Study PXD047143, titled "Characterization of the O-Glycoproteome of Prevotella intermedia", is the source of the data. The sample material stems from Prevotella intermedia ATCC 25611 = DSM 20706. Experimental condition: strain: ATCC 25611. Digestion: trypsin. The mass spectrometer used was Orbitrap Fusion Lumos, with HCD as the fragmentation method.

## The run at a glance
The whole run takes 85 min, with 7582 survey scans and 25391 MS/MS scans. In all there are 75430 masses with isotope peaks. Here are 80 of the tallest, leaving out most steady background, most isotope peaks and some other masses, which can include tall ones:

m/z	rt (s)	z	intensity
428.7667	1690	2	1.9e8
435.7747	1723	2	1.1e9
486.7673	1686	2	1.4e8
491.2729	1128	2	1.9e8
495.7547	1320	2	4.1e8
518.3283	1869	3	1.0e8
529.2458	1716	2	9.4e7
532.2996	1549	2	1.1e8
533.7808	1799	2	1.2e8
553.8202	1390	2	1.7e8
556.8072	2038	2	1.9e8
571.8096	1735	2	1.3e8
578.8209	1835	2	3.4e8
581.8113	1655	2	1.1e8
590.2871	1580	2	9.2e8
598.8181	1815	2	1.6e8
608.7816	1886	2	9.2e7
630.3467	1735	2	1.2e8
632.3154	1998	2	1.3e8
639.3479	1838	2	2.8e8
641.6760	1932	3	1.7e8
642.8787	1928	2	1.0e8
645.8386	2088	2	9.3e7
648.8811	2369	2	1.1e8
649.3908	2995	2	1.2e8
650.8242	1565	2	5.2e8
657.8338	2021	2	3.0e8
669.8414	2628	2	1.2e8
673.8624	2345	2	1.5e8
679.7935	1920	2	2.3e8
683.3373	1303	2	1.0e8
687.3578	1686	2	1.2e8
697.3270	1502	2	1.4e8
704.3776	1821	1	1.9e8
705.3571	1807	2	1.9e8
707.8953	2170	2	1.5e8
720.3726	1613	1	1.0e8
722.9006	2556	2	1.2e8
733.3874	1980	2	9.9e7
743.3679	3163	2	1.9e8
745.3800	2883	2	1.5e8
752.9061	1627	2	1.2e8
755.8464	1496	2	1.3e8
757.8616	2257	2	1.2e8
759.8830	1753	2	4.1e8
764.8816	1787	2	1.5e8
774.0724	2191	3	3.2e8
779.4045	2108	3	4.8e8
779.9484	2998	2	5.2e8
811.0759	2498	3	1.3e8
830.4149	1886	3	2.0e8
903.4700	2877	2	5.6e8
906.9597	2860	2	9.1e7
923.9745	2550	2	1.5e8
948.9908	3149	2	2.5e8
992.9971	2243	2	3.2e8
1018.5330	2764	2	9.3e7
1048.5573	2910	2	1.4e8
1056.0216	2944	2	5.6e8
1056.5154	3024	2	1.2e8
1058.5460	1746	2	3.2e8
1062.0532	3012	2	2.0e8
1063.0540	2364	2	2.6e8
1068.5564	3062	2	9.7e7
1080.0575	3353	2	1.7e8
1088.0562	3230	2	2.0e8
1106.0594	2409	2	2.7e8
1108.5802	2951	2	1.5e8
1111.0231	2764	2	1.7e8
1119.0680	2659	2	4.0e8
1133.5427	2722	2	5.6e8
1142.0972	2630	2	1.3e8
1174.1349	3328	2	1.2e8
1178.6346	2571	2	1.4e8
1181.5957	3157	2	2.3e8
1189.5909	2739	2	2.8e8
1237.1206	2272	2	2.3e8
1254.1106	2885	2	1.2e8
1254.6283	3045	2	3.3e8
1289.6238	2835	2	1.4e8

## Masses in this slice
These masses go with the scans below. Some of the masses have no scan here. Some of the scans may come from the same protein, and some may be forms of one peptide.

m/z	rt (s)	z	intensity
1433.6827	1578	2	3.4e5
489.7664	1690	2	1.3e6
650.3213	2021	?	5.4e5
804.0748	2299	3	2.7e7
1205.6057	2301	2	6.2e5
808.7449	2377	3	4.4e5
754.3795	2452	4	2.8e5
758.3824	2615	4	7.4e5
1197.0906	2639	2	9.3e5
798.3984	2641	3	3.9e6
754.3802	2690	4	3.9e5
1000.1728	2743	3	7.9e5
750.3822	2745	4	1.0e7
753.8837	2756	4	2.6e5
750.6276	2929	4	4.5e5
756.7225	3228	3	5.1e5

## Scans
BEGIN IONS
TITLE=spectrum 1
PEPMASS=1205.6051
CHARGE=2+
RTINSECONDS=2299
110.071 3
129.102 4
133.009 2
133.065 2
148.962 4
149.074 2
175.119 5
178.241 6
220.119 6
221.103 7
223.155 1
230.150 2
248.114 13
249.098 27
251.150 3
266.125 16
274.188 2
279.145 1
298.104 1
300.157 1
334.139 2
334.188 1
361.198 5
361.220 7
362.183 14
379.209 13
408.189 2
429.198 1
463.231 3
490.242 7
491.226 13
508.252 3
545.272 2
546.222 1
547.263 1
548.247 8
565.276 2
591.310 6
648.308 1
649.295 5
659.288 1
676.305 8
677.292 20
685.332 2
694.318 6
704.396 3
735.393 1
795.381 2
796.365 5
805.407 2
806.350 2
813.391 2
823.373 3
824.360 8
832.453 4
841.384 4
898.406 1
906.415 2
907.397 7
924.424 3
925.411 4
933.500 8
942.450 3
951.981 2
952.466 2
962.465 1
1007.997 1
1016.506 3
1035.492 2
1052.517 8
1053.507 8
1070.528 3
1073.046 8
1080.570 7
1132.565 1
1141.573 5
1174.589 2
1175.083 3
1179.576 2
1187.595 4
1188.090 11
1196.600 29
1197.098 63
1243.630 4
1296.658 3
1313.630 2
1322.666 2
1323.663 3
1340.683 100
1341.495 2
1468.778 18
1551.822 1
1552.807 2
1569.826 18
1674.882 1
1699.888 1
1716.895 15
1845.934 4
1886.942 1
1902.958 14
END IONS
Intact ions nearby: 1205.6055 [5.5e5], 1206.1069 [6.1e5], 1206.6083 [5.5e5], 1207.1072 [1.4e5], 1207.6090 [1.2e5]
Candidates, best first:
1. QHLEGEFTKPYFTQLTESVR (99%)
Labelled peaks: y11 at 1340.68; prec-NH3²⁺ at 1197.10; prec-H2O²⁺ at 1196.60; b2-NH3 at 249.10; b6-NH3 at 677.29; y12 at 1468.78; y13 at 1569.83; b2 at 266.13; y14 at 1716.90; b3-NH3 at 362.18; y16 at 1902.96; b4-NH3 at 491.23; b2-H2O at 248.11; b3 at 379.21; b7-NH3 at 824.36; b5-NH3 at 548.25; y8 at 933.50; b9-H2O at 1052.52; b9-NH3 at 1053.51; y18²⁺ at 1073.05; b6-H2O at 676.31; y9 at 1080.57; y3 at 361.22; b4-H2O at 490.24; y5 at 591.31; b6 at 694.32; y19²⁺ at 1141.57; b3-H2O at 361.20; y1 at 175.12; b7 at 841.38; y10 at 1243.63; y7 at 832.45; b8-NH3 at 925.41; y15 at 1845.93; b8-H2O at 924.42; b4 at 508.25; y11-NH3 at 1323.66; b9 at 1070.53; b7-H2O at 823.37; y17²⁺ at 1016.51; y6 at 704.40; H immonium at 110.07; internal HL at 251.15; internal PYF at 408.19; y13-NH3 at 1552.81; internal TK at 230.15; y16²⁺ at 951.98; y11-H2O at 1322.67; internal GEF at 334.14; b5 at 565.28; a7 at 813.39; y2 at 274.19; b16-NH3²⁺ at 952.47; internal HL-CO at 223.16; y19-H2O²⁺ at 1132.57; internal LEG at 300.16; y13-H2O at 1551.82; y17-NH3²⁺ at 1008.00; internal LEGE at 429.20; b5-H2O at 547.26

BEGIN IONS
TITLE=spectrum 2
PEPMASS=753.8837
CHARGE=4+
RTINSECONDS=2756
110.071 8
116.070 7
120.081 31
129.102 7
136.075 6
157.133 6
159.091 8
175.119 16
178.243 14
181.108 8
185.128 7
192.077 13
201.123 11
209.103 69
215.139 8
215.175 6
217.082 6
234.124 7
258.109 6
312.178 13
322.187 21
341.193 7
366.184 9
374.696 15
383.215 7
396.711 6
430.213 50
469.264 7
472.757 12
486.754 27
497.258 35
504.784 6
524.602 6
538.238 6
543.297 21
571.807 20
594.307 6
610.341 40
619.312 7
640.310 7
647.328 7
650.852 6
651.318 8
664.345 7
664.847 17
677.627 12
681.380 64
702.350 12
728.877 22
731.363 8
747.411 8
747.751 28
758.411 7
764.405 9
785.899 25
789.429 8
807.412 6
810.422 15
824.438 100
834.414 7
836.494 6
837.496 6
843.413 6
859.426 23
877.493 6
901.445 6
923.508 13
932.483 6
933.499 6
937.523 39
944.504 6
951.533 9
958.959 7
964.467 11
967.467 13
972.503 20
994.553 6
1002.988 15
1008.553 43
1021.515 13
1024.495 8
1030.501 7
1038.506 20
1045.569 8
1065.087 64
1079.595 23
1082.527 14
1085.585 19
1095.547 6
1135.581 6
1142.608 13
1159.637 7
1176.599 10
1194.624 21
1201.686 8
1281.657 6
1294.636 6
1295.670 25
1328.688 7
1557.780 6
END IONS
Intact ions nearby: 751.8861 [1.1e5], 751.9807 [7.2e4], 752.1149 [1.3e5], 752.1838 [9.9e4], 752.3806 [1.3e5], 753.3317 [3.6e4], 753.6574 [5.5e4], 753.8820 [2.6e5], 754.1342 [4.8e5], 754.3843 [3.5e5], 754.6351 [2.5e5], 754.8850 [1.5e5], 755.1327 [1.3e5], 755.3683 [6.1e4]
Candidates, best first:
1. AHIANSHQILGWQNFTDAAIE(+14.02)ALNAHR (90%)
Labelled peaks: y7 at 824.44; b2 at 209.10; y6 at 681.38; b8²⁺ at 430.21; y9 at 1008.55; y5 at 610.34; y8 at 937.52; y4 at 497.26; F immonium at 120.08; b9²⁺ at 486.75; y12 at 1295.67; b14²⁺ at 785.90; y10 at 1079.60; b8 at 859.43; b13²⁺ at 728.88; b3 at 322.19; b10²⁺ at 543.30; y11 at 1194.62; b19²⁺ at 1038.51; b11²⁺ at 571.81; b9 at 972.50; b10 at 1085.59; b12²⁺ at 664.85; y1 at 175.12; b18²⁺ at 1002.99; y2 at 312.18; b17²⁺ at 967.47; b11 at 1142.61; y17²⁺ at 964.47; b7²⁺ at 366.18; H immonium at 110.07; W immonium at 159.09; a2 at 181.11; b7 at 731.36; y6²⁺ at 341.19; y15-NH3²⁺ at 834.41; internal IA at 185.13; b12 at 1328.69; b17-NH3²⁺ at 958.96; y3 at 383.22; y8²⁺ at 469.26; y9²⁺ at 504.78; internal TD at 217.08; b16-NH3²⁺ at 901.45; internal DAA at 258.11; internal IA-CO at 157.13; y7-NH3 at 807.41; a9 at 944.50

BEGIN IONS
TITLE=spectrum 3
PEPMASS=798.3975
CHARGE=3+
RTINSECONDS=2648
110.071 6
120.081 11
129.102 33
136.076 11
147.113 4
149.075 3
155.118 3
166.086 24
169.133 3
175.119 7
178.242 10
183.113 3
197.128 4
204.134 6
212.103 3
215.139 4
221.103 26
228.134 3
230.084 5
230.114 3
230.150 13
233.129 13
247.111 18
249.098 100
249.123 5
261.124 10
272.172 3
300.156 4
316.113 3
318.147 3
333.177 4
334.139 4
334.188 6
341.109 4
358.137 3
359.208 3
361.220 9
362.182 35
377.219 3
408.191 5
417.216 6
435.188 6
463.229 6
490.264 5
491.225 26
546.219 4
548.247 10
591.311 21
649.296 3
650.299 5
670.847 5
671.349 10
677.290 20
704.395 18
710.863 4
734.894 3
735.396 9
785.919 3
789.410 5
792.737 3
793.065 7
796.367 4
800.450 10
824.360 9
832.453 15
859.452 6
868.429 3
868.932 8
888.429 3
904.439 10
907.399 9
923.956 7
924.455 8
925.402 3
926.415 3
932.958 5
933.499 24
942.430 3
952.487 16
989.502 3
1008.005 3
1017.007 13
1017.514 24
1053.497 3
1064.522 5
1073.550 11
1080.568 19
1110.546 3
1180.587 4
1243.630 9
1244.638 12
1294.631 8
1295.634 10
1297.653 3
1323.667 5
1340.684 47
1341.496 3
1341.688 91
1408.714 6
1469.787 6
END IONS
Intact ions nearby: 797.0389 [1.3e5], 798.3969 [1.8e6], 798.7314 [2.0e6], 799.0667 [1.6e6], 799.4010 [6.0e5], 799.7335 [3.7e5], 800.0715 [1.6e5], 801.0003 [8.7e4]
Against scan 1, this peptide measures about 17.02 Da lighter. The peaks in common include scan 1's y3, y5, y6, y7, y8, y9, y10 and y11. Moved by the same mass: scan 1's b2 to 249.10, b3 to 362.18, b4 to 491.23, b5 to 548.25, b6 to 677.29.
Candidates, best first:
1. (-17.03)-QHLEGEFTKPYFTQLTESVR (99%)
Labelled peaks: b2 at 249.10; y11 at 1340.68; b3 at 362.18; a2 at 221.10; b4 at 491.23; y8 at 933.50; y5 at 591.31; b6 at 677.29; y9 at 1080.57; y6 at 704.40; y7 at 832.45; internal TK at 230.15; internal PY-CO at 233.13; y10 iso1 at 1244.64; F immonium at 120.08; Y immonium at 136.08; internal PY at 261.12; b5 at 548.25; b8-H2O at 907.40; b7 at 824.36; y3 at 361.22; y10 at 1243.63; y1 at 175.12; internal GEFT at 435.19; a3 at 334.19; H immonium at 110.07; a4 at 463.23; y11-NH3 at 1323.67; internal FT at 249.12; y4 at 490.26; internal PYF at 408.19; y11²⁺ at 670.85; internal LT at 215.14; a7 at 796.37; internal LEG at 300.16; internal LT-H2O at 197.13; internal GEF at 334.14; b9 at 1053.50; b8 at 925.40; internal FTK-H2O at 359.21; y12²⁺ at 734.89; a6 at 649.30; internal TQ-H2O at 212.10; internal EGE at 316.11; internal TQ at 230.11; internal FTK at 377.22

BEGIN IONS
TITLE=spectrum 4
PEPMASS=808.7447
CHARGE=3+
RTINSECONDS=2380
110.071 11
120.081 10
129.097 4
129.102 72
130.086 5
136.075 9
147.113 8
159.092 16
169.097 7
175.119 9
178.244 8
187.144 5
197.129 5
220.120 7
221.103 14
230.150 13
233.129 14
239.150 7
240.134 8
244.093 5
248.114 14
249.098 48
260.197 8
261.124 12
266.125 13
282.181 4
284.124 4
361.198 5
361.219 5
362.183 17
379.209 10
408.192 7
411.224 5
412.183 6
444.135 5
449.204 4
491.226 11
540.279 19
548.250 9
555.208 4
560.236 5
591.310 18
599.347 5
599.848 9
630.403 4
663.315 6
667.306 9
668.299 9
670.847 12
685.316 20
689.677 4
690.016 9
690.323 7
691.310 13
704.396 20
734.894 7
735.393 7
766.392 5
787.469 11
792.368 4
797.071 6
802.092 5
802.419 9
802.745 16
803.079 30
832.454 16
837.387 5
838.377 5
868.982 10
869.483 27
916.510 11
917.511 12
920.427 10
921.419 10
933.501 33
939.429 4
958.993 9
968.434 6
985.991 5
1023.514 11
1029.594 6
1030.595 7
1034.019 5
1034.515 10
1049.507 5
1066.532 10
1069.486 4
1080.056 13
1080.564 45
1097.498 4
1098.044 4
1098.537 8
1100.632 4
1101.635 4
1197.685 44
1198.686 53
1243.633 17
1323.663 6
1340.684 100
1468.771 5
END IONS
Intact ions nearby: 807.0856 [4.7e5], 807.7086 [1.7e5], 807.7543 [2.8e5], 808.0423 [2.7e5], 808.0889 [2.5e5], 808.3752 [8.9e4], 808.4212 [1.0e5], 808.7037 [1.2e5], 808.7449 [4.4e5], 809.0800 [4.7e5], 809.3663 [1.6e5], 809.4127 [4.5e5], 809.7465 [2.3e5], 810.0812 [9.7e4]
Against scan 1, this peptide measures about 14.02 Da heavier. Recurring here: scan 1's y5, y6, y7, y8, y9, y10, y11 and y12. Moved by the same mass, divided by the ion's charge: that scan's y16²⁺ to 958.99, y17²⁺ to 1023.51, y18²⁺ to 1080.06.
Candidates, best first:
1. QHLEGE(+14.02)FTKPYFTQLTESVR (90%)
Labelled peaks: y11 at 1340.68; b2-NH3 at 249.10; y9 at 1080.56; y8 at 933.50; prec-H2O³⁺ iso1 at 803.08; y6 at 704.40; y5 at 591.31; b3-NH3 at 362.18; y10 at 1243.63; y7 at 832.45; prec-H2O³⁺ at 802.75; internal PY-CO at 233.13; b2-H2O at 248.11; internal TK at 230.15; b2 at 266.13; b6-NH3 at 691.31; y18²⁺ at 1080.06; y11²⁺ at 670.85; internal PY at 261.12; b4-NH3 at 491.23; H immonium at 110.07; y17²⁺ at 1023.51; b3 at 379.21; F immonium at 120.08; b9-H2O at 1066.53; y1 at 175.12; Y immonium at 136.08; y16²⁺ at 958.99; b5-NH3 at 548.25; y12²⁺ iso1 at 735.39; y12²⁺ at 734.89; b6-H2O at 690.32; internal PYF at 408.19; y11-NH3 at 1323.66; b7-H2O at 837.39; b3-H2O at 361.20; y12 at 1468.77; y3 at 361.22; b7-NH3 at 838.38; internal GE(+14.02)FT at 449.20; b8-NH3 at 939.43

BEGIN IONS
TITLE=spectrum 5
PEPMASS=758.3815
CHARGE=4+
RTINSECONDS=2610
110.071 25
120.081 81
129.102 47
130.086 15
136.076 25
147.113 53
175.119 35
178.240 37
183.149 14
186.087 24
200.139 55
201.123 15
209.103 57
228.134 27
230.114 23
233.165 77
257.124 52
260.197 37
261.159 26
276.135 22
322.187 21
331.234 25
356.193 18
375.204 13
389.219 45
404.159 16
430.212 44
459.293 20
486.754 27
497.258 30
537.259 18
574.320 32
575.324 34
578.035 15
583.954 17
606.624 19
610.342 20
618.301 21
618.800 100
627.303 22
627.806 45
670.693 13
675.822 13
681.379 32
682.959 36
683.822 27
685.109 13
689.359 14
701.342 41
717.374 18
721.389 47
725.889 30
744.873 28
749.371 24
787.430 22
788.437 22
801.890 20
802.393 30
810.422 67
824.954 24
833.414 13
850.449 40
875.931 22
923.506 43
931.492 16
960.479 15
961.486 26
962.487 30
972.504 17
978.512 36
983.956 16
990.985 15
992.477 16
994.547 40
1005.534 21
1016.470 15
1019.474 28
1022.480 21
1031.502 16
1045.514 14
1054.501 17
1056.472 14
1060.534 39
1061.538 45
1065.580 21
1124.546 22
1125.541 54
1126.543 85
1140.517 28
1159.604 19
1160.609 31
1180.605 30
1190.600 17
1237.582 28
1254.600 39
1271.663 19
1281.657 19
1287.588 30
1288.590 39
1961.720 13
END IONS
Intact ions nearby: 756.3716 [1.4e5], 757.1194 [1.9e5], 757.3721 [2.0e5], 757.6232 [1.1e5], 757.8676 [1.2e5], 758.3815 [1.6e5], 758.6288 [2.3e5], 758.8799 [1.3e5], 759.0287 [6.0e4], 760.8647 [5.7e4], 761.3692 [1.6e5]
Against scan 2, this peptide measures about 17.99 Da heavier. The peaks in common include that scan's b3, b8²⁺, b9, b9²⁺, y1, y4, y5 and y6.
Candidates, best first:
1. AHIANSHQILGW(+31.99)QNFTDAAIEALNAHR (85%)
Labelled peaks: F immonium at 120.08; y7 at 810.42; b2 at 209.10; b8²⁺ at 430.21; y8 at 923.51; y9 at 994.55; y1 at 175.12; y6 at 681.38; y11 at 1180.61; y4 at 497.26; b14²⁺ iso1 at 802.39; b13²⁺ at 744.87; b9²⁺ at 486.75; H immonium at 110.07; y10 at 1065.58; b3 at 322.19; y5 at 610.34; b14²⁺ at 801.89; y12 at 1281.66; b9 at 972.50; b15³⁺ at 583.95; b19²⁺ at 1054.50; internal GW(+31.99)Q at 404.16

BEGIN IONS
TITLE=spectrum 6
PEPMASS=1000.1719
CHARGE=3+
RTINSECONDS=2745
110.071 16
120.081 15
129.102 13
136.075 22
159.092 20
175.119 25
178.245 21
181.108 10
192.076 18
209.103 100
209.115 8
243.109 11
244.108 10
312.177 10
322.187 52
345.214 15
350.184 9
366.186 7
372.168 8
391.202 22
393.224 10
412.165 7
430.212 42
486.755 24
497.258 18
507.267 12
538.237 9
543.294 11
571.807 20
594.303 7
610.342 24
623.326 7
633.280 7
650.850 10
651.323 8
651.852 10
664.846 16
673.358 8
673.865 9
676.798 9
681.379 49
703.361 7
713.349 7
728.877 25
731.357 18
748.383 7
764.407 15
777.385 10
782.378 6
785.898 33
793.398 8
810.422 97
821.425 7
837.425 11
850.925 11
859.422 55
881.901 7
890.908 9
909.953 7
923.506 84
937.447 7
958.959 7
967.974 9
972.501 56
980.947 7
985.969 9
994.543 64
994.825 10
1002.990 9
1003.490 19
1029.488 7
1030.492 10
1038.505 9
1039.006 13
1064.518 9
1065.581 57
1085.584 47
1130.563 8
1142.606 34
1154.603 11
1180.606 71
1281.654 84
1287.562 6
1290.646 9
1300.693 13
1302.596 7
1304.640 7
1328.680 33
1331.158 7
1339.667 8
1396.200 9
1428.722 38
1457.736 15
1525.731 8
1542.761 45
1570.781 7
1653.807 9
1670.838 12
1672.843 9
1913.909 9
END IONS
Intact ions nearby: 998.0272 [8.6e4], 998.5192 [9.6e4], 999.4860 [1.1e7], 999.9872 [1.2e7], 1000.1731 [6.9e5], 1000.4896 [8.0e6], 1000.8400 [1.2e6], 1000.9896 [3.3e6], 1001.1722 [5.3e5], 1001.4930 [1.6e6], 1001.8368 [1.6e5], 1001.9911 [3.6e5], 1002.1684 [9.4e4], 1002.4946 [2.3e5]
Compared with scan 2, the neutral mass is about 14.01 Da lighter. Recurring here: scan 2's b14²⁺, b18²⁺, b19²⁺, y1, y2, y4, y5 and y6. Moved by the same mass: that scan's y7 to 810.42, y8 to 923.51, y9 to 994.54, y10 to 1065.58, y11 to 1180.61.
Candidates, best first:
1. AHIANSHQILGWQNFTDAAIEALNAHR (99%)
Labelled peaks: b2 at 209.10; y7 at 810.42; y8 at 923.51; y12 at 1281.65; y11 at 1180.61; y9 at 994.54; y10 at 1065.58; b9 at 972.50; b8 at 859.42; b3 at 322.19; y6 at 681.38; b10 at 1085.58; y14 at 1542.76; b8²⁺ at 430.21; y13 at 1428.72; b11 at 1142.61; b14²⁺ at 785.90; b12 at 1328.68; y1 at 175.12; b13²⁺ at 728.88; b9²⁺ at 486.76; y5 at 610.34; W immonium at 159.09; b11²⁺ at 571.81; b18²⁺ iso1 at 1003.49; b7 at 731.36; y4 at 497.26; b12²⁺ at 664.85; H immonium at 110.07; F immonium at 120.08; a12 at 1300.69; b19²⁺ iso1 at 1039.01; y15 at 1670.84; b5 at 507.27; internal QN at 243.11; b15-NH3²⁺ at 850.93; b10²⁺ at 543.29; b4 at 393.22; b14-NH3²⁺ at 777.39; a2 at 181.11; internal GW at 244.11; y2 at 312.18; y17 at 1913.91; y15-NH3 at 1653.81; b19²⁺ at 1038.51; b18²⁺ at 1002.99; internal GWQ at 372.17; y14-NH3 at 1525.73; y7-NH3 at 793.40; b17-NH3²⁺ at 958.96; b14 at 1570.78; b6 at 594.30; b16²⁺ at 909.95; a7 at 703.36; b7-H2O at 713.35; b7²⁺ at 366.19

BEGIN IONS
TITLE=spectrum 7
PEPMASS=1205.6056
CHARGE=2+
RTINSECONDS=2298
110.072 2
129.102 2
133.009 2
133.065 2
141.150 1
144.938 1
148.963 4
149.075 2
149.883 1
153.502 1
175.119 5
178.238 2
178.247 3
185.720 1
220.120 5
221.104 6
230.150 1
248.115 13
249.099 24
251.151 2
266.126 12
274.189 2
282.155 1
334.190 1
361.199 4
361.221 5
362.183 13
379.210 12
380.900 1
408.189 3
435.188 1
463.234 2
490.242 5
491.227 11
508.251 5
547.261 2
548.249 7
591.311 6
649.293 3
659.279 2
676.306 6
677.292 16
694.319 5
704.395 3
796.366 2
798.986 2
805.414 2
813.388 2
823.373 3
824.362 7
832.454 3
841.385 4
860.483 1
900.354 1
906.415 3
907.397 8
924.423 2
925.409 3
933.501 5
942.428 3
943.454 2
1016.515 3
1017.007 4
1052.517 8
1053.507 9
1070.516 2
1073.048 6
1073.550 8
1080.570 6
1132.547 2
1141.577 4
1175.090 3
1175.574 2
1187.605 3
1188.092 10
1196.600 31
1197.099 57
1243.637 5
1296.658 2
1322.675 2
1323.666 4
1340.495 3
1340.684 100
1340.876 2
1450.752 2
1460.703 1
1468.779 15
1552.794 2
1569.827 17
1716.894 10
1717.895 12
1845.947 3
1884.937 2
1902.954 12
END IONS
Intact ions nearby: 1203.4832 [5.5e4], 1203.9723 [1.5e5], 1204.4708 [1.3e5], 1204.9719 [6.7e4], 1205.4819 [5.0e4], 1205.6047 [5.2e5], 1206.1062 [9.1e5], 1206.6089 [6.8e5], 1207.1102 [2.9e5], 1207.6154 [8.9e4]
Same precursor as scan 1 and at about the same time. Recurring here: that scan's y12, y13, y14, y15, y16, y17²⁺, y18²⁺ and y19²⁺.
Candidates, best first:
1. QHLEGEFTKPYFTQLTESVR (99%)
Labelled peaks: y11 at 1340.68; prec-NH3²⁺ at 1197.10; prec-H2O²⁺ at 1196.60; b2-NH3 at 249.10; y13 at 1569.83; b6-NH3 at 677.29; y12 at 1468.78; b2-H2O at 248.12; b3-NH3 at 362.18; b2 at 266.13; y14 iso1 at 1717.90; y16 at 1902.95; b3 at 379.21; b4-NH3 at 491.23; y14 at 1716.89; b9-NH3 at 1053.51; y18²⁺ iso1 at 1073.55; b9-H2O at 1052.52; b7-NH3 at 824.36; b5-NH3 at 548.25; y9 at 1080.57; y5 at 591.31; b6-H2O at 676.31; y18²⁺ at 1073.05; y8 at 933.50; b4-H2O at 490.24; b4 at 508.25; b6 at 694.32; y3 at 361.22; y10 at 1243.64; y1 at 175.12; b7 at 841.39; y19²⁺ at 1141.58; y11-NH3 at 1323.67; b3-H2O at 361.20; y7 at 832.45; y6 at 704.40; b7-H2O at 823.37; internal PYF at 408.19; y15 at 1845.95; b8 at 942.43; b8-NH3 at 925.41; y17²⁺ at 1016.52; b5-H2O at 547.26; b8-H2O at 924.42; a7 at 813.39; y13-NH3 at 1552.79; internal HL at 251.15; y11-H2O at 1322.68; H immonium at 110.07; y16-H2O at 1884.94; y2 at 274.19; internal GEFT at 435.19; internal TK at 230.15

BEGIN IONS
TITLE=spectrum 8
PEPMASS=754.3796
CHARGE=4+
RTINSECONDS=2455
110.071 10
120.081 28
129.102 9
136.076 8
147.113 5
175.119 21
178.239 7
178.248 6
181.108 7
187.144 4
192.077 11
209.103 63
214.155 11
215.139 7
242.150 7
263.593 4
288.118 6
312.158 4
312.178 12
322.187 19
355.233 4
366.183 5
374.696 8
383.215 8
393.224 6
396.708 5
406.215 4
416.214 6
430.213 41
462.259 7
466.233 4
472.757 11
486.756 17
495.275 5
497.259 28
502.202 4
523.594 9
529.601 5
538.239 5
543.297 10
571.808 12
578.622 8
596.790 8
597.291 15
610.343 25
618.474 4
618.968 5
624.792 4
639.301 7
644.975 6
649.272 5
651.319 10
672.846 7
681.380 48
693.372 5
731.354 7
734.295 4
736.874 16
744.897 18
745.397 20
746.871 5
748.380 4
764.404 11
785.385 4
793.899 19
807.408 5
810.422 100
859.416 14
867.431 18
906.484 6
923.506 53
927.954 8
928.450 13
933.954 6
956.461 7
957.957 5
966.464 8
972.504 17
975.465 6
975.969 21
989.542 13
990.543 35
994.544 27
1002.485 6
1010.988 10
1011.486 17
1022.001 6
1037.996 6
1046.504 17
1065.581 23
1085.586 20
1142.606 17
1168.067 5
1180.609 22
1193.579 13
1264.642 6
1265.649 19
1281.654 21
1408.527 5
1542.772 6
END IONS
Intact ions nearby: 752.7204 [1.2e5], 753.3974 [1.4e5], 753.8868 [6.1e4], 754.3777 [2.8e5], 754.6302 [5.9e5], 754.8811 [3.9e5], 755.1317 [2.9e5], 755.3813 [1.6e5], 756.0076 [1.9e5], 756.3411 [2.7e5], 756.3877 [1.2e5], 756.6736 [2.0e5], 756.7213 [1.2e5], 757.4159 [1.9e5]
Against scan 6, the neutral mass is about 16.00 Da heavier. Recurring here: that scan's y6, y7, y8, y9, y10, y11, y12 and y14. Moved by the same mass, divided by the ion's charge: scan 6's b12²⁺ to 672.85, b13²⁺ to 736.87, b14²⁺ to 793.90, b18²⁺ to 1010.99, b19²⁺ to 1046.50.
Candidates, best first:
1. AHIANSHQILGW(+15.99)QNFTDAAIEALNAHR (90%)
Labelled peaks: y7 at 810.42; b2 at 209.10; y8 at 923.51; y6 at 681.38; b8²⁺ at 430.21; F immonium at 120.08; y4 at 497.26; y9 at 994.54; y5 at 610.34; y10 at 1065.58; y11 at 1180.61; y12 at 1281.65; y1 at 175.12; b10 at 1085.59; b14²⁺ at 793.90; b3 at 322.19; b15²⁺ at 867.43; b9²⁺ at 486.76; b18²⁺ iso1 at 1011.49; b11 at 1142.61; b9 at 972.50; b19²⁺ at 1046.50; b13²⁺ at 736.87; b8 at 859.42; y16-H2O²⁺ iso1 at 928.45; y2 at 312.18; b11²⁺ at 571.81; internal QI-CO at 214.16; b10²⁺ at 543.30; H immonium at 110.07; b18²⁺ at 1010.99; b15³⁺ at 578.62; y16-H2O²⁺ at 927.95; y3 at 383.22; b17-H2O²⁺ at 966.46; b12²⁺ at 672.85; y17-H2O²⁺ at 956.46; internal QI at 242.15; a2 at 181.11; b7 at 731.35; y8²⁺ at 462.26; b4 at 393.22; y8-NH3 at 906.48; y18²⁺ at 1022.00; b19-NH3²⁺ at 1038.00; b17²⁺ at 975.47; internal TDA at 288.12; y14 at 1542.77; y7-H2O²⁺ at 396.71; b14³⁺ at 529.60; b7²⁺ at 366.18; b14-NH3²⁺ at 785.39; internal GW(+15.99)QN at 502.20; internal QIL at 355.23

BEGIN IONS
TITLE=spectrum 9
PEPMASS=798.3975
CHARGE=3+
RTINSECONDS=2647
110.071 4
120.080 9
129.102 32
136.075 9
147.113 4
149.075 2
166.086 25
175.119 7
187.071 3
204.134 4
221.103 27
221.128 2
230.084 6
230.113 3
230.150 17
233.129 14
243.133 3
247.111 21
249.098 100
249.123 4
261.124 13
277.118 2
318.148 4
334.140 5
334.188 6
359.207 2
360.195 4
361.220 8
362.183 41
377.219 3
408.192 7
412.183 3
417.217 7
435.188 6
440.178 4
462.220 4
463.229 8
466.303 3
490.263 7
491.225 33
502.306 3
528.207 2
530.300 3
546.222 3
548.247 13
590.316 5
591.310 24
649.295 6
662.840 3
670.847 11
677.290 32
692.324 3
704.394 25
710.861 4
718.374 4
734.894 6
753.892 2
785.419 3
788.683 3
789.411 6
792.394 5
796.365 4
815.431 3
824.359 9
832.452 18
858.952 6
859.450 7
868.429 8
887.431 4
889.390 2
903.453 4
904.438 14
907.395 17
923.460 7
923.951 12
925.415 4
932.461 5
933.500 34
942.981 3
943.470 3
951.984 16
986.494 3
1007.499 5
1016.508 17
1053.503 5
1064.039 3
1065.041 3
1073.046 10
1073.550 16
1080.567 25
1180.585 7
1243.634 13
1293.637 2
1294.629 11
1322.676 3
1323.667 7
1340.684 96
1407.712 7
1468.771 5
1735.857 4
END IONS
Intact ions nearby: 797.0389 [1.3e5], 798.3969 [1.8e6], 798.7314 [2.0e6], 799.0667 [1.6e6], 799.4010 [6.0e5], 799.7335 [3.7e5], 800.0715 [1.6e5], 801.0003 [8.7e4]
The same precursor as scan 3 and at about the same time. Recurring here: that scan's y6, y7, y8, y9, y10, y11, y11²⁺ and y12²⁺.
Candidates, best first:
1. (-17.03)-QHLEGEFTKPYFTQLTESVR (99%)
Labelled peaks: b2 at 249.10; y11 at 1340.68; b3 at 362.18; y8 at 933.50; b4 at 491.23; b6 at 677.29; a2 at 221.10; y9 at 1080.57; y6 at 704.39; y5 at 591.31; y7 at 832.45; internal TK at 230.15; y17²⁺ at 1016.51; b8-H2O at 907.40; y16²⁺ at 951.98; y18²⁺ iso1 at 1073.55; internal PY-CO at 233.13; internal PY at 261.12; y10 at 1243.63; b5 at 548.25; y11²⁺ at 670.85; y18²⁺ at 1073.05; b7 at 824.36; Y immonium at 136.08; F immonium at 120.08; a4 at 463.23; y3 at 361.22; y14²⁺ iso1 at 859.45; y1 at 175.12; internal PYF at 408.19; y11-NH3 at 1323.67; y4 at 490.26; y12²⁺ at 734.89; a6 at 649.30; internal GEFT at 435.19; a3 at 334.19; y14²⁺ at 858.95; prec-H2O³⁺ at 792.39; internal GEF at 334.14; y12 at 1468.77; y17-H2O²⁺ at 1007.50; b9 at 1053.50; b8 at 925.42; internal FT at 249.12; H immonium at 110.07; a7 at 796.37; y7-NH3 at 815.43; internal TQ at 230.11; y11-H2O at 1322.68; y16-H2O²⁺ at 942.98; internal EG at 187.07; internal FTK at 377.22; y18-H2O²⁺ at 1064.04; internal LE at 243.13; y13²⁺ at 785.42; internal FTK-H2O at 359.21; internal EF at 277.12; internal FT-CO at 221.13

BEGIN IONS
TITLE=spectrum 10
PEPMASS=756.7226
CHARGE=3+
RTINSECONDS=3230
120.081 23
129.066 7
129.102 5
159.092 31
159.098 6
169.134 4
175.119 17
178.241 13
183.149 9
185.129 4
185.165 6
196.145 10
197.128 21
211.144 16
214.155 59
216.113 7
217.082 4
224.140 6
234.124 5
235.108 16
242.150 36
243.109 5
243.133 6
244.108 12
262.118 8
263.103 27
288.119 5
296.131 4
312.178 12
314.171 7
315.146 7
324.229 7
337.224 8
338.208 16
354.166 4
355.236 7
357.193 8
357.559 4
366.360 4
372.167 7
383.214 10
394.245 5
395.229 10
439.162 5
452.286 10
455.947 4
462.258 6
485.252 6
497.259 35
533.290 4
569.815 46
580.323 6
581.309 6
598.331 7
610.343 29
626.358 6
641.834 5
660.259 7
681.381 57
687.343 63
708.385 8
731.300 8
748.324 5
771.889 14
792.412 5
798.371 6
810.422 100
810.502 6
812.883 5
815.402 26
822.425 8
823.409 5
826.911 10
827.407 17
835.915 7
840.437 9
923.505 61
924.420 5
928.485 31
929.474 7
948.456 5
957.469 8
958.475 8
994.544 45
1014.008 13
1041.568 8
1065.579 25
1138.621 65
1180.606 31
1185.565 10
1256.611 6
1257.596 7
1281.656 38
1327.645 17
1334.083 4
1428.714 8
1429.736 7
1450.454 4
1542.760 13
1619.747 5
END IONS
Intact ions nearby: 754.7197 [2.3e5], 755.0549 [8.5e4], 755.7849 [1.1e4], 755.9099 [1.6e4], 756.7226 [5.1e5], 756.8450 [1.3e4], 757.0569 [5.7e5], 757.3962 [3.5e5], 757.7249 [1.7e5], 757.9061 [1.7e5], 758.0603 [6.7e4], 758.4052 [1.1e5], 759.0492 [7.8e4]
Against scan 6, the neutral mass is about 730.35 Da lighter. The peaks in common include that scan's y7, y8, y9, y10, y11, y12, y13 and y14. Moved by the same mass: that scan's b9 to 242.15 (b2 here), b10 to 355.24 (b3 here), b12 to 598.33 (b5 here), b14 to 840.44 (b7 here).
Candidates, best first:
1. QILGWQNFTDAAIEALNAHR (99%)
Labelled peaks: y7 at 810.42; y8 at 923.51; a2 at 214.16; y6 at 681.38; y9 at 994.54; y12 at 1281.66; b2 at 242.15; y4 at 497.26; y11 at 1180.61; W immonium at 159.09; y5 at 610.34; y10 at 1065.58; F immonium at 120.08; b12-H2O at 1327.65; y1 at 175.12; y15-NH3²⁺ at 827.41; b3-NH3 at 338.21; y14²⁺ at 771.89; y14 at 1542.76; y18²⁺ at 1014.01; internal GW at 244.11; y2 at 312.18; y15-H2O²⁺ at 826.91; y3 at 383.21; b10-H2O at 1185.57; b4-NH3 at 395.23; b7 at 840.44; y13 at 1428.71; b3-H2O at 337.22; internal LGW at 357.19; b6-H2O at 708.39; internal NF at 262.12; b7-H2O at 822.43; y17²⁺ at 957.47; y15²⁺ at 835.92; b3 at 355.24; internal AIE at 314.17; internal GW-CO at 216.11; b11-NH3 at 1257.60; internal WQ at 315.15; b5 at 598.33; internal GWQ at 372.17; internal LGWQ at 485.25; internal IE at 243.13; b11-H2O at 1256.61; b2-H2O at 224.14; y8²⁺ at 462.26; b5-NH3 at 581.31; b5-H2O at 580.32; internal QN at 243.11; internal NF-CO at 234.12; internal TDA at 288.12; b4-H2O at 394.25; b7-NH3 at 823.41; y17-H2O²⁺ at 948.46; y7-H2O at 792.41; internal TD at 217.08; y10²⁺ at 533.29; internal AI at 185.13

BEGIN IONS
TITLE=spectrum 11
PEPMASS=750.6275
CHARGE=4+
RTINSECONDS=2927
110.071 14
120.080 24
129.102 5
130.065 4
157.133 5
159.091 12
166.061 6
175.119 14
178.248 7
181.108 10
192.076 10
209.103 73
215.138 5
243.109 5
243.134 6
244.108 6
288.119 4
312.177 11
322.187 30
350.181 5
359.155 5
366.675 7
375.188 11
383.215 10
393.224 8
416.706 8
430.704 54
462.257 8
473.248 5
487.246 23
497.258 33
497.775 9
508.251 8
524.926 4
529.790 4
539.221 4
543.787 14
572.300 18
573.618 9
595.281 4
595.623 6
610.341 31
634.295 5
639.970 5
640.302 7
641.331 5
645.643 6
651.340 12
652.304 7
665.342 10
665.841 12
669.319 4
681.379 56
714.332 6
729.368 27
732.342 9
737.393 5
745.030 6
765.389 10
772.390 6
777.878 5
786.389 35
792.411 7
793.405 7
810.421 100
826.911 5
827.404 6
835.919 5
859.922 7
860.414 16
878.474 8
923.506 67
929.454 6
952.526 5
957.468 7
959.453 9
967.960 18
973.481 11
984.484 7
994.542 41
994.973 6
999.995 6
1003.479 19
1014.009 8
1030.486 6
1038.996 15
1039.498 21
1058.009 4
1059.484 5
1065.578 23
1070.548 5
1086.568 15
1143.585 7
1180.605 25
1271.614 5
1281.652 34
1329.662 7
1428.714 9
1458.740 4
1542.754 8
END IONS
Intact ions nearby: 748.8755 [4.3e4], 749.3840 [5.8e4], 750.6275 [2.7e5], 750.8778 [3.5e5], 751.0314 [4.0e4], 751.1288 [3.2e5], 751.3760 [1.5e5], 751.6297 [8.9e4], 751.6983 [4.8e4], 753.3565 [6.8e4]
Against scan 6, the neutral mass is about 0.99 Da heavier. The peaks in common include that scan's y7, y8, y9, y10, y11, y12, y13 and y14. Moved by the same mass, divided by the ion's charge: scan 6's b5 to 508.25, b6 to 595.28, b7 to 732.34, b7²⁺ to 366.68, b8²⁺ to 430.70.
Candidates, best first:
1. AHIAN(+0.98)SHQILGWQNFTDAAIEALNAHR (98%)
Labelled peaks: y7 at 810.42; b2 at 209.10; y8 at 923.51; y6 at 681.38; b8²⁺ at 430.70; y9 at 994.54; b14²⁺ at 786.39; y12 at 1281.65; y4 at 497.26; y5 at 610.34; b3 at 322.19; b13²⁺ at 729.37; y11 at 1180.61; F immonium at 120.08; y10 at 1065.58; b9²⁺ at 487.25; b19²⁺ iso1 at 1039.50; b18²⁺ at 1003.48; b11²⁺ at 572.30; b17²⁺ at 967.96; b19²⁺ at 1039.00; b10 at 1086.57; H immonium at 110.07; y1 at 175.12; b10²⁺ at 543.79; b12²⁺ iso1 at 665.84; W immonium at 159.09; b9 at 973.48; y2 at 312.18; b12²⁺ at 665.34; a2 at 181.11; y3 at 383.22; b15³⁺ at 573.62; y13 at 1428.71; y9²⁺ at 497.78; b7 at 732.34; b17-NH3²⁺ at 959.45; y18²⁺ at 1014.01; y14 at 1542.75; b5 at 508.25; b4 at 393.22; y8²⁺ at 462.26; y17²⁺ at 957.47; b11 at 1143.59; b12 at 1329.66; b15²⁺ at 859.92; b7²⁺ at 366.68; y7-H2O at 792.41; y15-NH3²⁺ at 827.40; b18-NH3²⁺ at 994.97; internal IE at 243.13; b17³⁺ at 645.64; internal GW at 244.11; b19-NH3²⁺ at 1030.49; b7-H2O at 714.33; internal QN at 243.11; y15²⁺ at 835.92; b14-NH3²⁺ at 777.88; internal TDAA at 359.16; y15-H2O²⁺ at 826.91; y19²⁺ at 1070.55; internal IE-CO at 215.14; y12²⁺ at 641.33; b6 at 595.28; b18³⁺ at 669.32; internal TDA at 288.12

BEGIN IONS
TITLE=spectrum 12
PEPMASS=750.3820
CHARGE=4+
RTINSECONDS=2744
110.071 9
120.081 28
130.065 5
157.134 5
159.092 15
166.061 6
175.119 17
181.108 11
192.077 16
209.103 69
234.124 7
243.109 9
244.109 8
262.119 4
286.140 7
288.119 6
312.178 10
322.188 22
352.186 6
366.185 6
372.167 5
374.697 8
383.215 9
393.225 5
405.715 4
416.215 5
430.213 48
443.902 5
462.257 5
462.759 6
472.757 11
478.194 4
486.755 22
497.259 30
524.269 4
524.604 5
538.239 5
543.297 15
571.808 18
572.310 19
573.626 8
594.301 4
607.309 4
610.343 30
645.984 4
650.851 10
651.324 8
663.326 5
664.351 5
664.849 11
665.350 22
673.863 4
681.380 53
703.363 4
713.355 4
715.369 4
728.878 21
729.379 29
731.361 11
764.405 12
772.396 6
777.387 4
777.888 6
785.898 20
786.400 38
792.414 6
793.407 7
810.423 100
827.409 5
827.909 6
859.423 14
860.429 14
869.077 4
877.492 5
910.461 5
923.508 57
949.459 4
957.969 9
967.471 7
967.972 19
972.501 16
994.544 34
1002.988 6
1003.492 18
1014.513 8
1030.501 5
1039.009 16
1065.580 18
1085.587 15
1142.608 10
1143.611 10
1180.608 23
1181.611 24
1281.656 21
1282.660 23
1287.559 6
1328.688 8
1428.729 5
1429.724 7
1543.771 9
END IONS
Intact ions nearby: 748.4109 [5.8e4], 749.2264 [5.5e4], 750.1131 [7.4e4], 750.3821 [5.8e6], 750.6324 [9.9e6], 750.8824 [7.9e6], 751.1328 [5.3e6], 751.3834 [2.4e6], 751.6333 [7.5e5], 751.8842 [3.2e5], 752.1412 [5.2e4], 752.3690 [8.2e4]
Same neutral mass as scan 6, in a different charge state and at about the same time. Shared peaks include scan 6's y6, y7, y8, y9, y10, y11, y12 and y13.
Candidates, best first:
1. AHIANSHQILGWQNFTDAAIEALNAHR (99%)
Labelled peaks: y7 at 810.42; b2 at 209.10; y8 at 923.51; y6 at 681.38; b8²⁺ at 430.21; b14²⁺ iso1 at 786.40; y9 at 994.54; y5 at 610.34; y4 at 497.26; b13²⁺ iso1 at 729.38; F immonium at 120.08; y11 iso1 at 1181.61; y11 at 1180.61; y12 iso1 at 1282.66; b3 at 322.19; b9²⁺ at 486.76; y12 at 1281.66; b13²⁺ at 728.88; b14²⁺ at 785.90; b11²⁺ iso1 at 572.31; y10 at 1065.58; b11²⁺ at 571.81; y1 at 175.12; b9 at 972.50; b10²⁺ at 543.30; W immonium at 159.09; b10 at 1085.59; b8 iso1 at 860.43; b8 at 859.42; b7 at 731.36; b12²⁺ at 664.85; a2 at 181.11; y2 at 312.18; b11 iso1 at 1143.61; b11 at 1142.61; y3 at 383.22; H immonium at 110.07; internal QN at 243.11; b12 at 1328.69; internal GW at 244.11; b17²⁺ at 967.47; internal NF-CO at 234.12; y13 iso1 at 1429.72; b14-NH3²⁺ iso1 at 777.89; y15-NH3²⁺ iso1 at 827.91; y7-H2O at 792.41; b7²⁺ at 366.19; internal TDA at 288.12; b18²⁺ at 1002.99; b4 at 393.23; y13 at 1428.73; b14³⁺ iso1 at 524.60; y8²⁺ at 462.26; y6-NH3 at 664.35; internal GWQ at 372.17; y15-NH3²⁺ at 827.41; a7 at 703.36; b7-H2O at 713.36; b14-NH3²⁺ at 777.39; internal NFTD at 478.19; b6 at 594.30; b14³⁺ at 524.27; y7²⁺ at 405.72; internal NF at 262.12

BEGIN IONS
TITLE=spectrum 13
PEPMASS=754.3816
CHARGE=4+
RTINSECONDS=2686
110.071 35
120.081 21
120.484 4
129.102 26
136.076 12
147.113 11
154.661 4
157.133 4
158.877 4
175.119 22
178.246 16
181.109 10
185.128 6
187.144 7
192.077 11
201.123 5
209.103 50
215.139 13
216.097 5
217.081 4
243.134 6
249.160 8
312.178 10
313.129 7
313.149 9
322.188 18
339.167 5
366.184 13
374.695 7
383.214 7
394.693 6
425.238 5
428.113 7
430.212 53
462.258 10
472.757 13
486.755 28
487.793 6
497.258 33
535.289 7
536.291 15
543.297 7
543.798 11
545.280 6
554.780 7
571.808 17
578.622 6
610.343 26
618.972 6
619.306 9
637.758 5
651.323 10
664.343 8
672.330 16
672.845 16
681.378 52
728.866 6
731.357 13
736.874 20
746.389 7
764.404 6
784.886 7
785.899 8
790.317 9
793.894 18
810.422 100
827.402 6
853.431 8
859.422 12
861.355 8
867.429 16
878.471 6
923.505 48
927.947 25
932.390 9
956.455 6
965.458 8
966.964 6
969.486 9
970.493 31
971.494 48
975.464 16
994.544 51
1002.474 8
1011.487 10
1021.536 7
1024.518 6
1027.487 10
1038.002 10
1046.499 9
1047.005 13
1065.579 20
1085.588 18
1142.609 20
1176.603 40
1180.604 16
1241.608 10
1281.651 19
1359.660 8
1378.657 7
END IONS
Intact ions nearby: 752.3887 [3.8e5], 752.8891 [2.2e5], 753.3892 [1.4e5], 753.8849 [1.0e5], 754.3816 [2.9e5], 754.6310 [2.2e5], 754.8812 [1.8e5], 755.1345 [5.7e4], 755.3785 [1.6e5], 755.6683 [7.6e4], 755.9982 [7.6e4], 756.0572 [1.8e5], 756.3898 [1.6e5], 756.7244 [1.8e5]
The same precursor as scan 8, but 4 min later. Recurring here: that scan's y6, y7, y8, y8²⁺, y9, y10, y11 and y12.
Candidates, best first:
1. AHIANSHQILGW(+15.99)QNFTDAAIEALNAHR (90%)
Labelled peaks: y7 at 810.42; b8²⁺ at 430.21; y6 at 681.38; y9 at 994.54; b2 at 209.10; y8 at 923.51; H immonium at 110.07; y4 at 497.26; b9²⁺ at 486.76; y5 at 610.34; y16-H2O²⁺ at 927.95; y1 at 175.12; F immonium at 120.08; y10 at 1065.58; b13²⁺ at 736.87; b11 at 1142.61; y12 at 1281.65; b10 at 1085.59; b3 at 322.19; b14²⁺ at 793.89; b11²⁺ at 571.81; b15²⁺ at 867.43; y11 at 1180.60; b17²⁺ at 975.46; b12²⁺ at 672.85; b19²⁺ iso1 at 1047.01; internal IE-CO at 215.14; b7²⁺ at 366.18; b7 at 731.36; b8 at 859.42; y8²⁺ at 462.26; a2 at 181.11; y2 at 312.18; b19²⁺ at 1046.50; b18-NH3²⁺ at 1002.47; y17²⁺ at 965.46; y3 at 383.21; b10²⁺ at 543.30; b14-H2O²⁺ at 784.89; y15-NH3²⁺ at 827.40; b15³⁺ at 578.62; internal IA at 185.13; internal IE at 243.13; b17-NH3²⁺ at 966.96; y17-H2O²⁺ at 956.46; internal TD at 217.08; internal IA-CO at 157.13

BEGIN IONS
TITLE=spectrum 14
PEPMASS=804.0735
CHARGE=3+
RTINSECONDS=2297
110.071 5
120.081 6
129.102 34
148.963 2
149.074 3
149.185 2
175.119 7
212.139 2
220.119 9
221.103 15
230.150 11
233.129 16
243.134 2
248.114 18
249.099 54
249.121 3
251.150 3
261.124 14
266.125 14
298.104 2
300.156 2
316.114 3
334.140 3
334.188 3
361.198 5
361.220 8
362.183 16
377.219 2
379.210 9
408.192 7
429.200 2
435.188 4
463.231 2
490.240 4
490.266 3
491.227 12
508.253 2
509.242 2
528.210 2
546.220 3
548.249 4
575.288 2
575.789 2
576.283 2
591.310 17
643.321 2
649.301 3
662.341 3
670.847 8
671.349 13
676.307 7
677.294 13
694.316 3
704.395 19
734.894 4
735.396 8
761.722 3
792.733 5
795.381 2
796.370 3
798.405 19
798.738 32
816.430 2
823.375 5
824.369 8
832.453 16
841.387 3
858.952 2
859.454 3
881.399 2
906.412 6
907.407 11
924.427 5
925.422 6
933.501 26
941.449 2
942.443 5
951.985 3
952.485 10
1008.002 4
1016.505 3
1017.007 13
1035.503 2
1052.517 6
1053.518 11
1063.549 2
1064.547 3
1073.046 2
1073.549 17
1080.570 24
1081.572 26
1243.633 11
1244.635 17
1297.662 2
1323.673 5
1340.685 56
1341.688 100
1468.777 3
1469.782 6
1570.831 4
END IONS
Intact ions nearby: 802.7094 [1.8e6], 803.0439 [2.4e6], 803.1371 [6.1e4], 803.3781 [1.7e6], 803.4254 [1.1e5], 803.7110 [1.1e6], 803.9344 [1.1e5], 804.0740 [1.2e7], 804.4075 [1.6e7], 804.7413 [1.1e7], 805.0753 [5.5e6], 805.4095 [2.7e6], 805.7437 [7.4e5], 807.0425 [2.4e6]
The same neutral mass as scan 7, in a different charge state and at about the same time. Shared peaks include that scan's y7, y8, y9, y10, y11, y12, y17²⁺ and y18²⁺.
Candidates, best first:
1. QHLEGEFTKPYFTQLTESVR (99%)
Labelled peaks: y11 at 1340.69; b2-NH3 at 249.10; prec-NH3³⁺ iso1 at 798.74; y9 iso1 at 1081.57; y8 at 933.50; y9 at 1080.57; prec-NH3³⁺ at 798.41; y6 at 704.40; b2-H2O at 248.11; y5 at 591.31; y10 iso1 at 1244.64; b3-NH3 at 362.18; y7 at 832.45; internal PY-CO at 233.13; internal PY at 261.12; b2 at 266.13; b6-NH3 at 677.29; b4-NH3 at 491.23; internal TK at 230.15; y10 at 1243.63; b3 at 379.21; y3 at 361.22; y11²⁺ at 670.85; b6-H2O at 676.31; internal PYF at 408.19; y1 at 175.12; F immonium at 120.08; b9-H2O at 1052.52; b7-H2O at 823.38; b3-H2O at 361.20; H immonium at 110.07; b8-H2O at 924.43; b5-NH3 at 548.25; internal GEFT at 435.19; b4-H2O at 490.24; y12²⁺ at 734.89; y17-NH3²⁺ at 1008.00; y14²⁺ iso1 at 859.45; b6 at 694.32; internal EGE at 316.11; internal GEF at 334.14; y4 at 490.27; b7 at 841.39; y16²⁺ at 951.99; internal HL at 251.15; y17²⁺ at 1016.51; y12 at 1468.78; internal LE at 243.13; internal TK-H2O at 212.14; b10-H2O²⁺ iso1 at 575.79; internal PYFT at 509.24; b4 at 508.25; internal FTK at 377.22; internal LEGE at 429.20; y18²⁺ at 1073.05; y9-NH3 at 1063.55; b10-H2O²⁺ at 575.29; internal EGE-H2O at 298.10; y14²⁺ at 858.95; internal LEG at 300.16

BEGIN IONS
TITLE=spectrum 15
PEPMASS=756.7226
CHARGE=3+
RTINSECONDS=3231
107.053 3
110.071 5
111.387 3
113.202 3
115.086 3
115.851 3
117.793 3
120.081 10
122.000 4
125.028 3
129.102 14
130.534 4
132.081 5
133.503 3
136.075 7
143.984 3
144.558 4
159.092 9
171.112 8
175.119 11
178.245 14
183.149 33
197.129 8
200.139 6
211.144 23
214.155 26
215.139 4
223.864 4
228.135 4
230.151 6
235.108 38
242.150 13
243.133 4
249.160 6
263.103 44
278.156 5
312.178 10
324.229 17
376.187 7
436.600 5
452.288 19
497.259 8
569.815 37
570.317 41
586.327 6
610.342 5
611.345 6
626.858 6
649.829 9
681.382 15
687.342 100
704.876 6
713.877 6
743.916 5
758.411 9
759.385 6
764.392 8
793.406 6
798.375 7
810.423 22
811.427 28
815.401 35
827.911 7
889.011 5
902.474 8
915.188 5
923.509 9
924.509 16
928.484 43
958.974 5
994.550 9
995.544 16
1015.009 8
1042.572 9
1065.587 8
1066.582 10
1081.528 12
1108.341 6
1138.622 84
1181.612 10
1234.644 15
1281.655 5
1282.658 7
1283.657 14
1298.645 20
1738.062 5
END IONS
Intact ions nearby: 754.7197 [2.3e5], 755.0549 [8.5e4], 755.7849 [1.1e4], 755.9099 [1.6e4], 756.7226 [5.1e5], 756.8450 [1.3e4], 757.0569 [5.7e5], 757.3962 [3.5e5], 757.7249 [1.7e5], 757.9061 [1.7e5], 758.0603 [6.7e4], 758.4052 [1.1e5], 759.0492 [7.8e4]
The same precursor as scan 10 and at about the same time. Recurring here: that scan's y4, y5, y6, y7, y8, y9, y10 and y12.
Candidates, best first:
1. QILGWQNFTDAAIEALNAHR (99%)
Labelled peaks: a2 at 214.16; y7 at 810.42; y6 at 681.38; b2 at 242.15; y1 at 175.12; F immonium at 120.08; y2 at 312.18; y10 iso1 at 1066.58; y9 at 994.55; W immonium at 159.09; y8 at 923.51; y4 at 497.26; y10 at 1065.59; y12 iso1 at 1282.66; y5 at 610.34; y12 at 1281.66; H immonium at 110.07

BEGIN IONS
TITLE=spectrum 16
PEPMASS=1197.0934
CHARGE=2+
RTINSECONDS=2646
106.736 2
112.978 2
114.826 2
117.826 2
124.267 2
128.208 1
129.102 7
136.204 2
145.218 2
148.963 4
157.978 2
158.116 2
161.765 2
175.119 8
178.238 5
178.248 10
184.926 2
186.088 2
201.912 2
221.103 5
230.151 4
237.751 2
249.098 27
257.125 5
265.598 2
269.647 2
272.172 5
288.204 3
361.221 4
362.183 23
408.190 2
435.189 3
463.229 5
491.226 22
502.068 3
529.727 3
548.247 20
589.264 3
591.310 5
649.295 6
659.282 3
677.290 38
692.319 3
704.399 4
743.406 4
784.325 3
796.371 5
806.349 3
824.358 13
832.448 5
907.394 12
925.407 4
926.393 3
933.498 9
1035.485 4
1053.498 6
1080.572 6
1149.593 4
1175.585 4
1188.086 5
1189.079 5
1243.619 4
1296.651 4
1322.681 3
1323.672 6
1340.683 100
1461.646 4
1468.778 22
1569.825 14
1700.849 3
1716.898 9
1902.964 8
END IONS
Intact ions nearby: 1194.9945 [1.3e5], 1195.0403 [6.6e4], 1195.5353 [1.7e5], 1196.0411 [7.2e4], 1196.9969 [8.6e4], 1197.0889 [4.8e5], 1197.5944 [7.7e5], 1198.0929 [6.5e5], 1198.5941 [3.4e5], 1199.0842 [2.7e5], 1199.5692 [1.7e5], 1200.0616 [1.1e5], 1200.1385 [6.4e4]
Same neutral mass as scan 3, in a different charge state and at about the same time. The peaks in common include scan 3's y1, y3, y5, y6, y7, y8, y9 and y11.
Candidates, best first:
1. (-17.03)-QHLEGEFTKPYFTQLTESVR (99%)
Labelled peaks: y11 at 1340.68; b6 at 677.29; b2 at 249.10; b3 at 362.18; b4 at 491.23; y12 at 1468.78; b5 at 548.25; y13 at 1569.83; b7 at 824.36; b8-H2O at 907.39; y8 at 933.50; y14 at 1716.90; y16 at 1902.96; y1 at 175.12; a6 at 649.30; b9 at 1053.50; y9 at 1080.57; a2 at 221.10; prec-H2O²⁺ at 1188.09; y5 at 591.31; y7 at 832.45; a4 at 463.23; y3 at 361.22; b9-H2O at 1035.49; y6 at 704.40; b8 at 925.41; internal TK at 230.15; b6-H2O at 659.28; y11-H2O at 1322.68; b7-H2O at 806.35; internal GEFT at 435.19; internal PYF at 408.19

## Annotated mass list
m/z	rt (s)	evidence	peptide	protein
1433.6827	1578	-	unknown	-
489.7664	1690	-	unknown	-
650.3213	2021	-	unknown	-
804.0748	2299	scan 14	QHLEGEFTKPYFTQLTESVR	ung
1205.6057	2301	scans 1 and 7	QHLEGEFTKPYFTQLTESVR	ung
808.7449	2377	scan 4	QHLEGE(+14.02)FTKPYFTQLTESVR	ung
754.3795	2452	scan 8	AHIANSHQILGW(+15.99)QNFTDAAIEALNAHR	a variant or close relative of ung
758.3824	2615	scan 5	AHIANSHQILGW(+31.99)QNFTDAAIEALNAHR	a variant or close relative of ung
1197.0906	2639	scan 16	(-17.03)-QHLEGEFTKPYFTQLTESVR	ung
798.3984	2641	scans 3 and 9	(-17.03)-QHLEGEFTKPYFTQLTESVR	ung
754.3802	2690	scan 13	AHIANSHQILGW(+15.99)QNFTDAAIEALNAHR	a variant or close relative of ung
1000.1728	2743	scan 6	AHIANSHQILGWQNFTDAAIEALNAHR	a variant or close relative of ung
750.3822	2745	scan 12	AHIANSHQILGWQNFTDAAIEALNAHR	a variant or close relative of ung
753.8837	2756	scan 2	AHIANSHQILGWQNFTDAAIE(+14.02)ALNAHR	a variant or close relative of ung
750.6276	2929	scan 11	AHIAN(+0.98)SHQILGWQNFTDAAIEALNAHR	a variant or close relative of ung
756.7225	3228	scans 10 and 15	QILGWQNFTDAAIEALNAHR	a variant or close relative of ung

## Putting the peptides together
- Scans 1, 2, 3, 4, 5, 6, 7, 8, 9, 10, 11, 12, 13, 14, 15 and 16: 3 peptides of Uracil-DNA glycosylase (ung, A0AAJ3RTI3) or of its close relatives.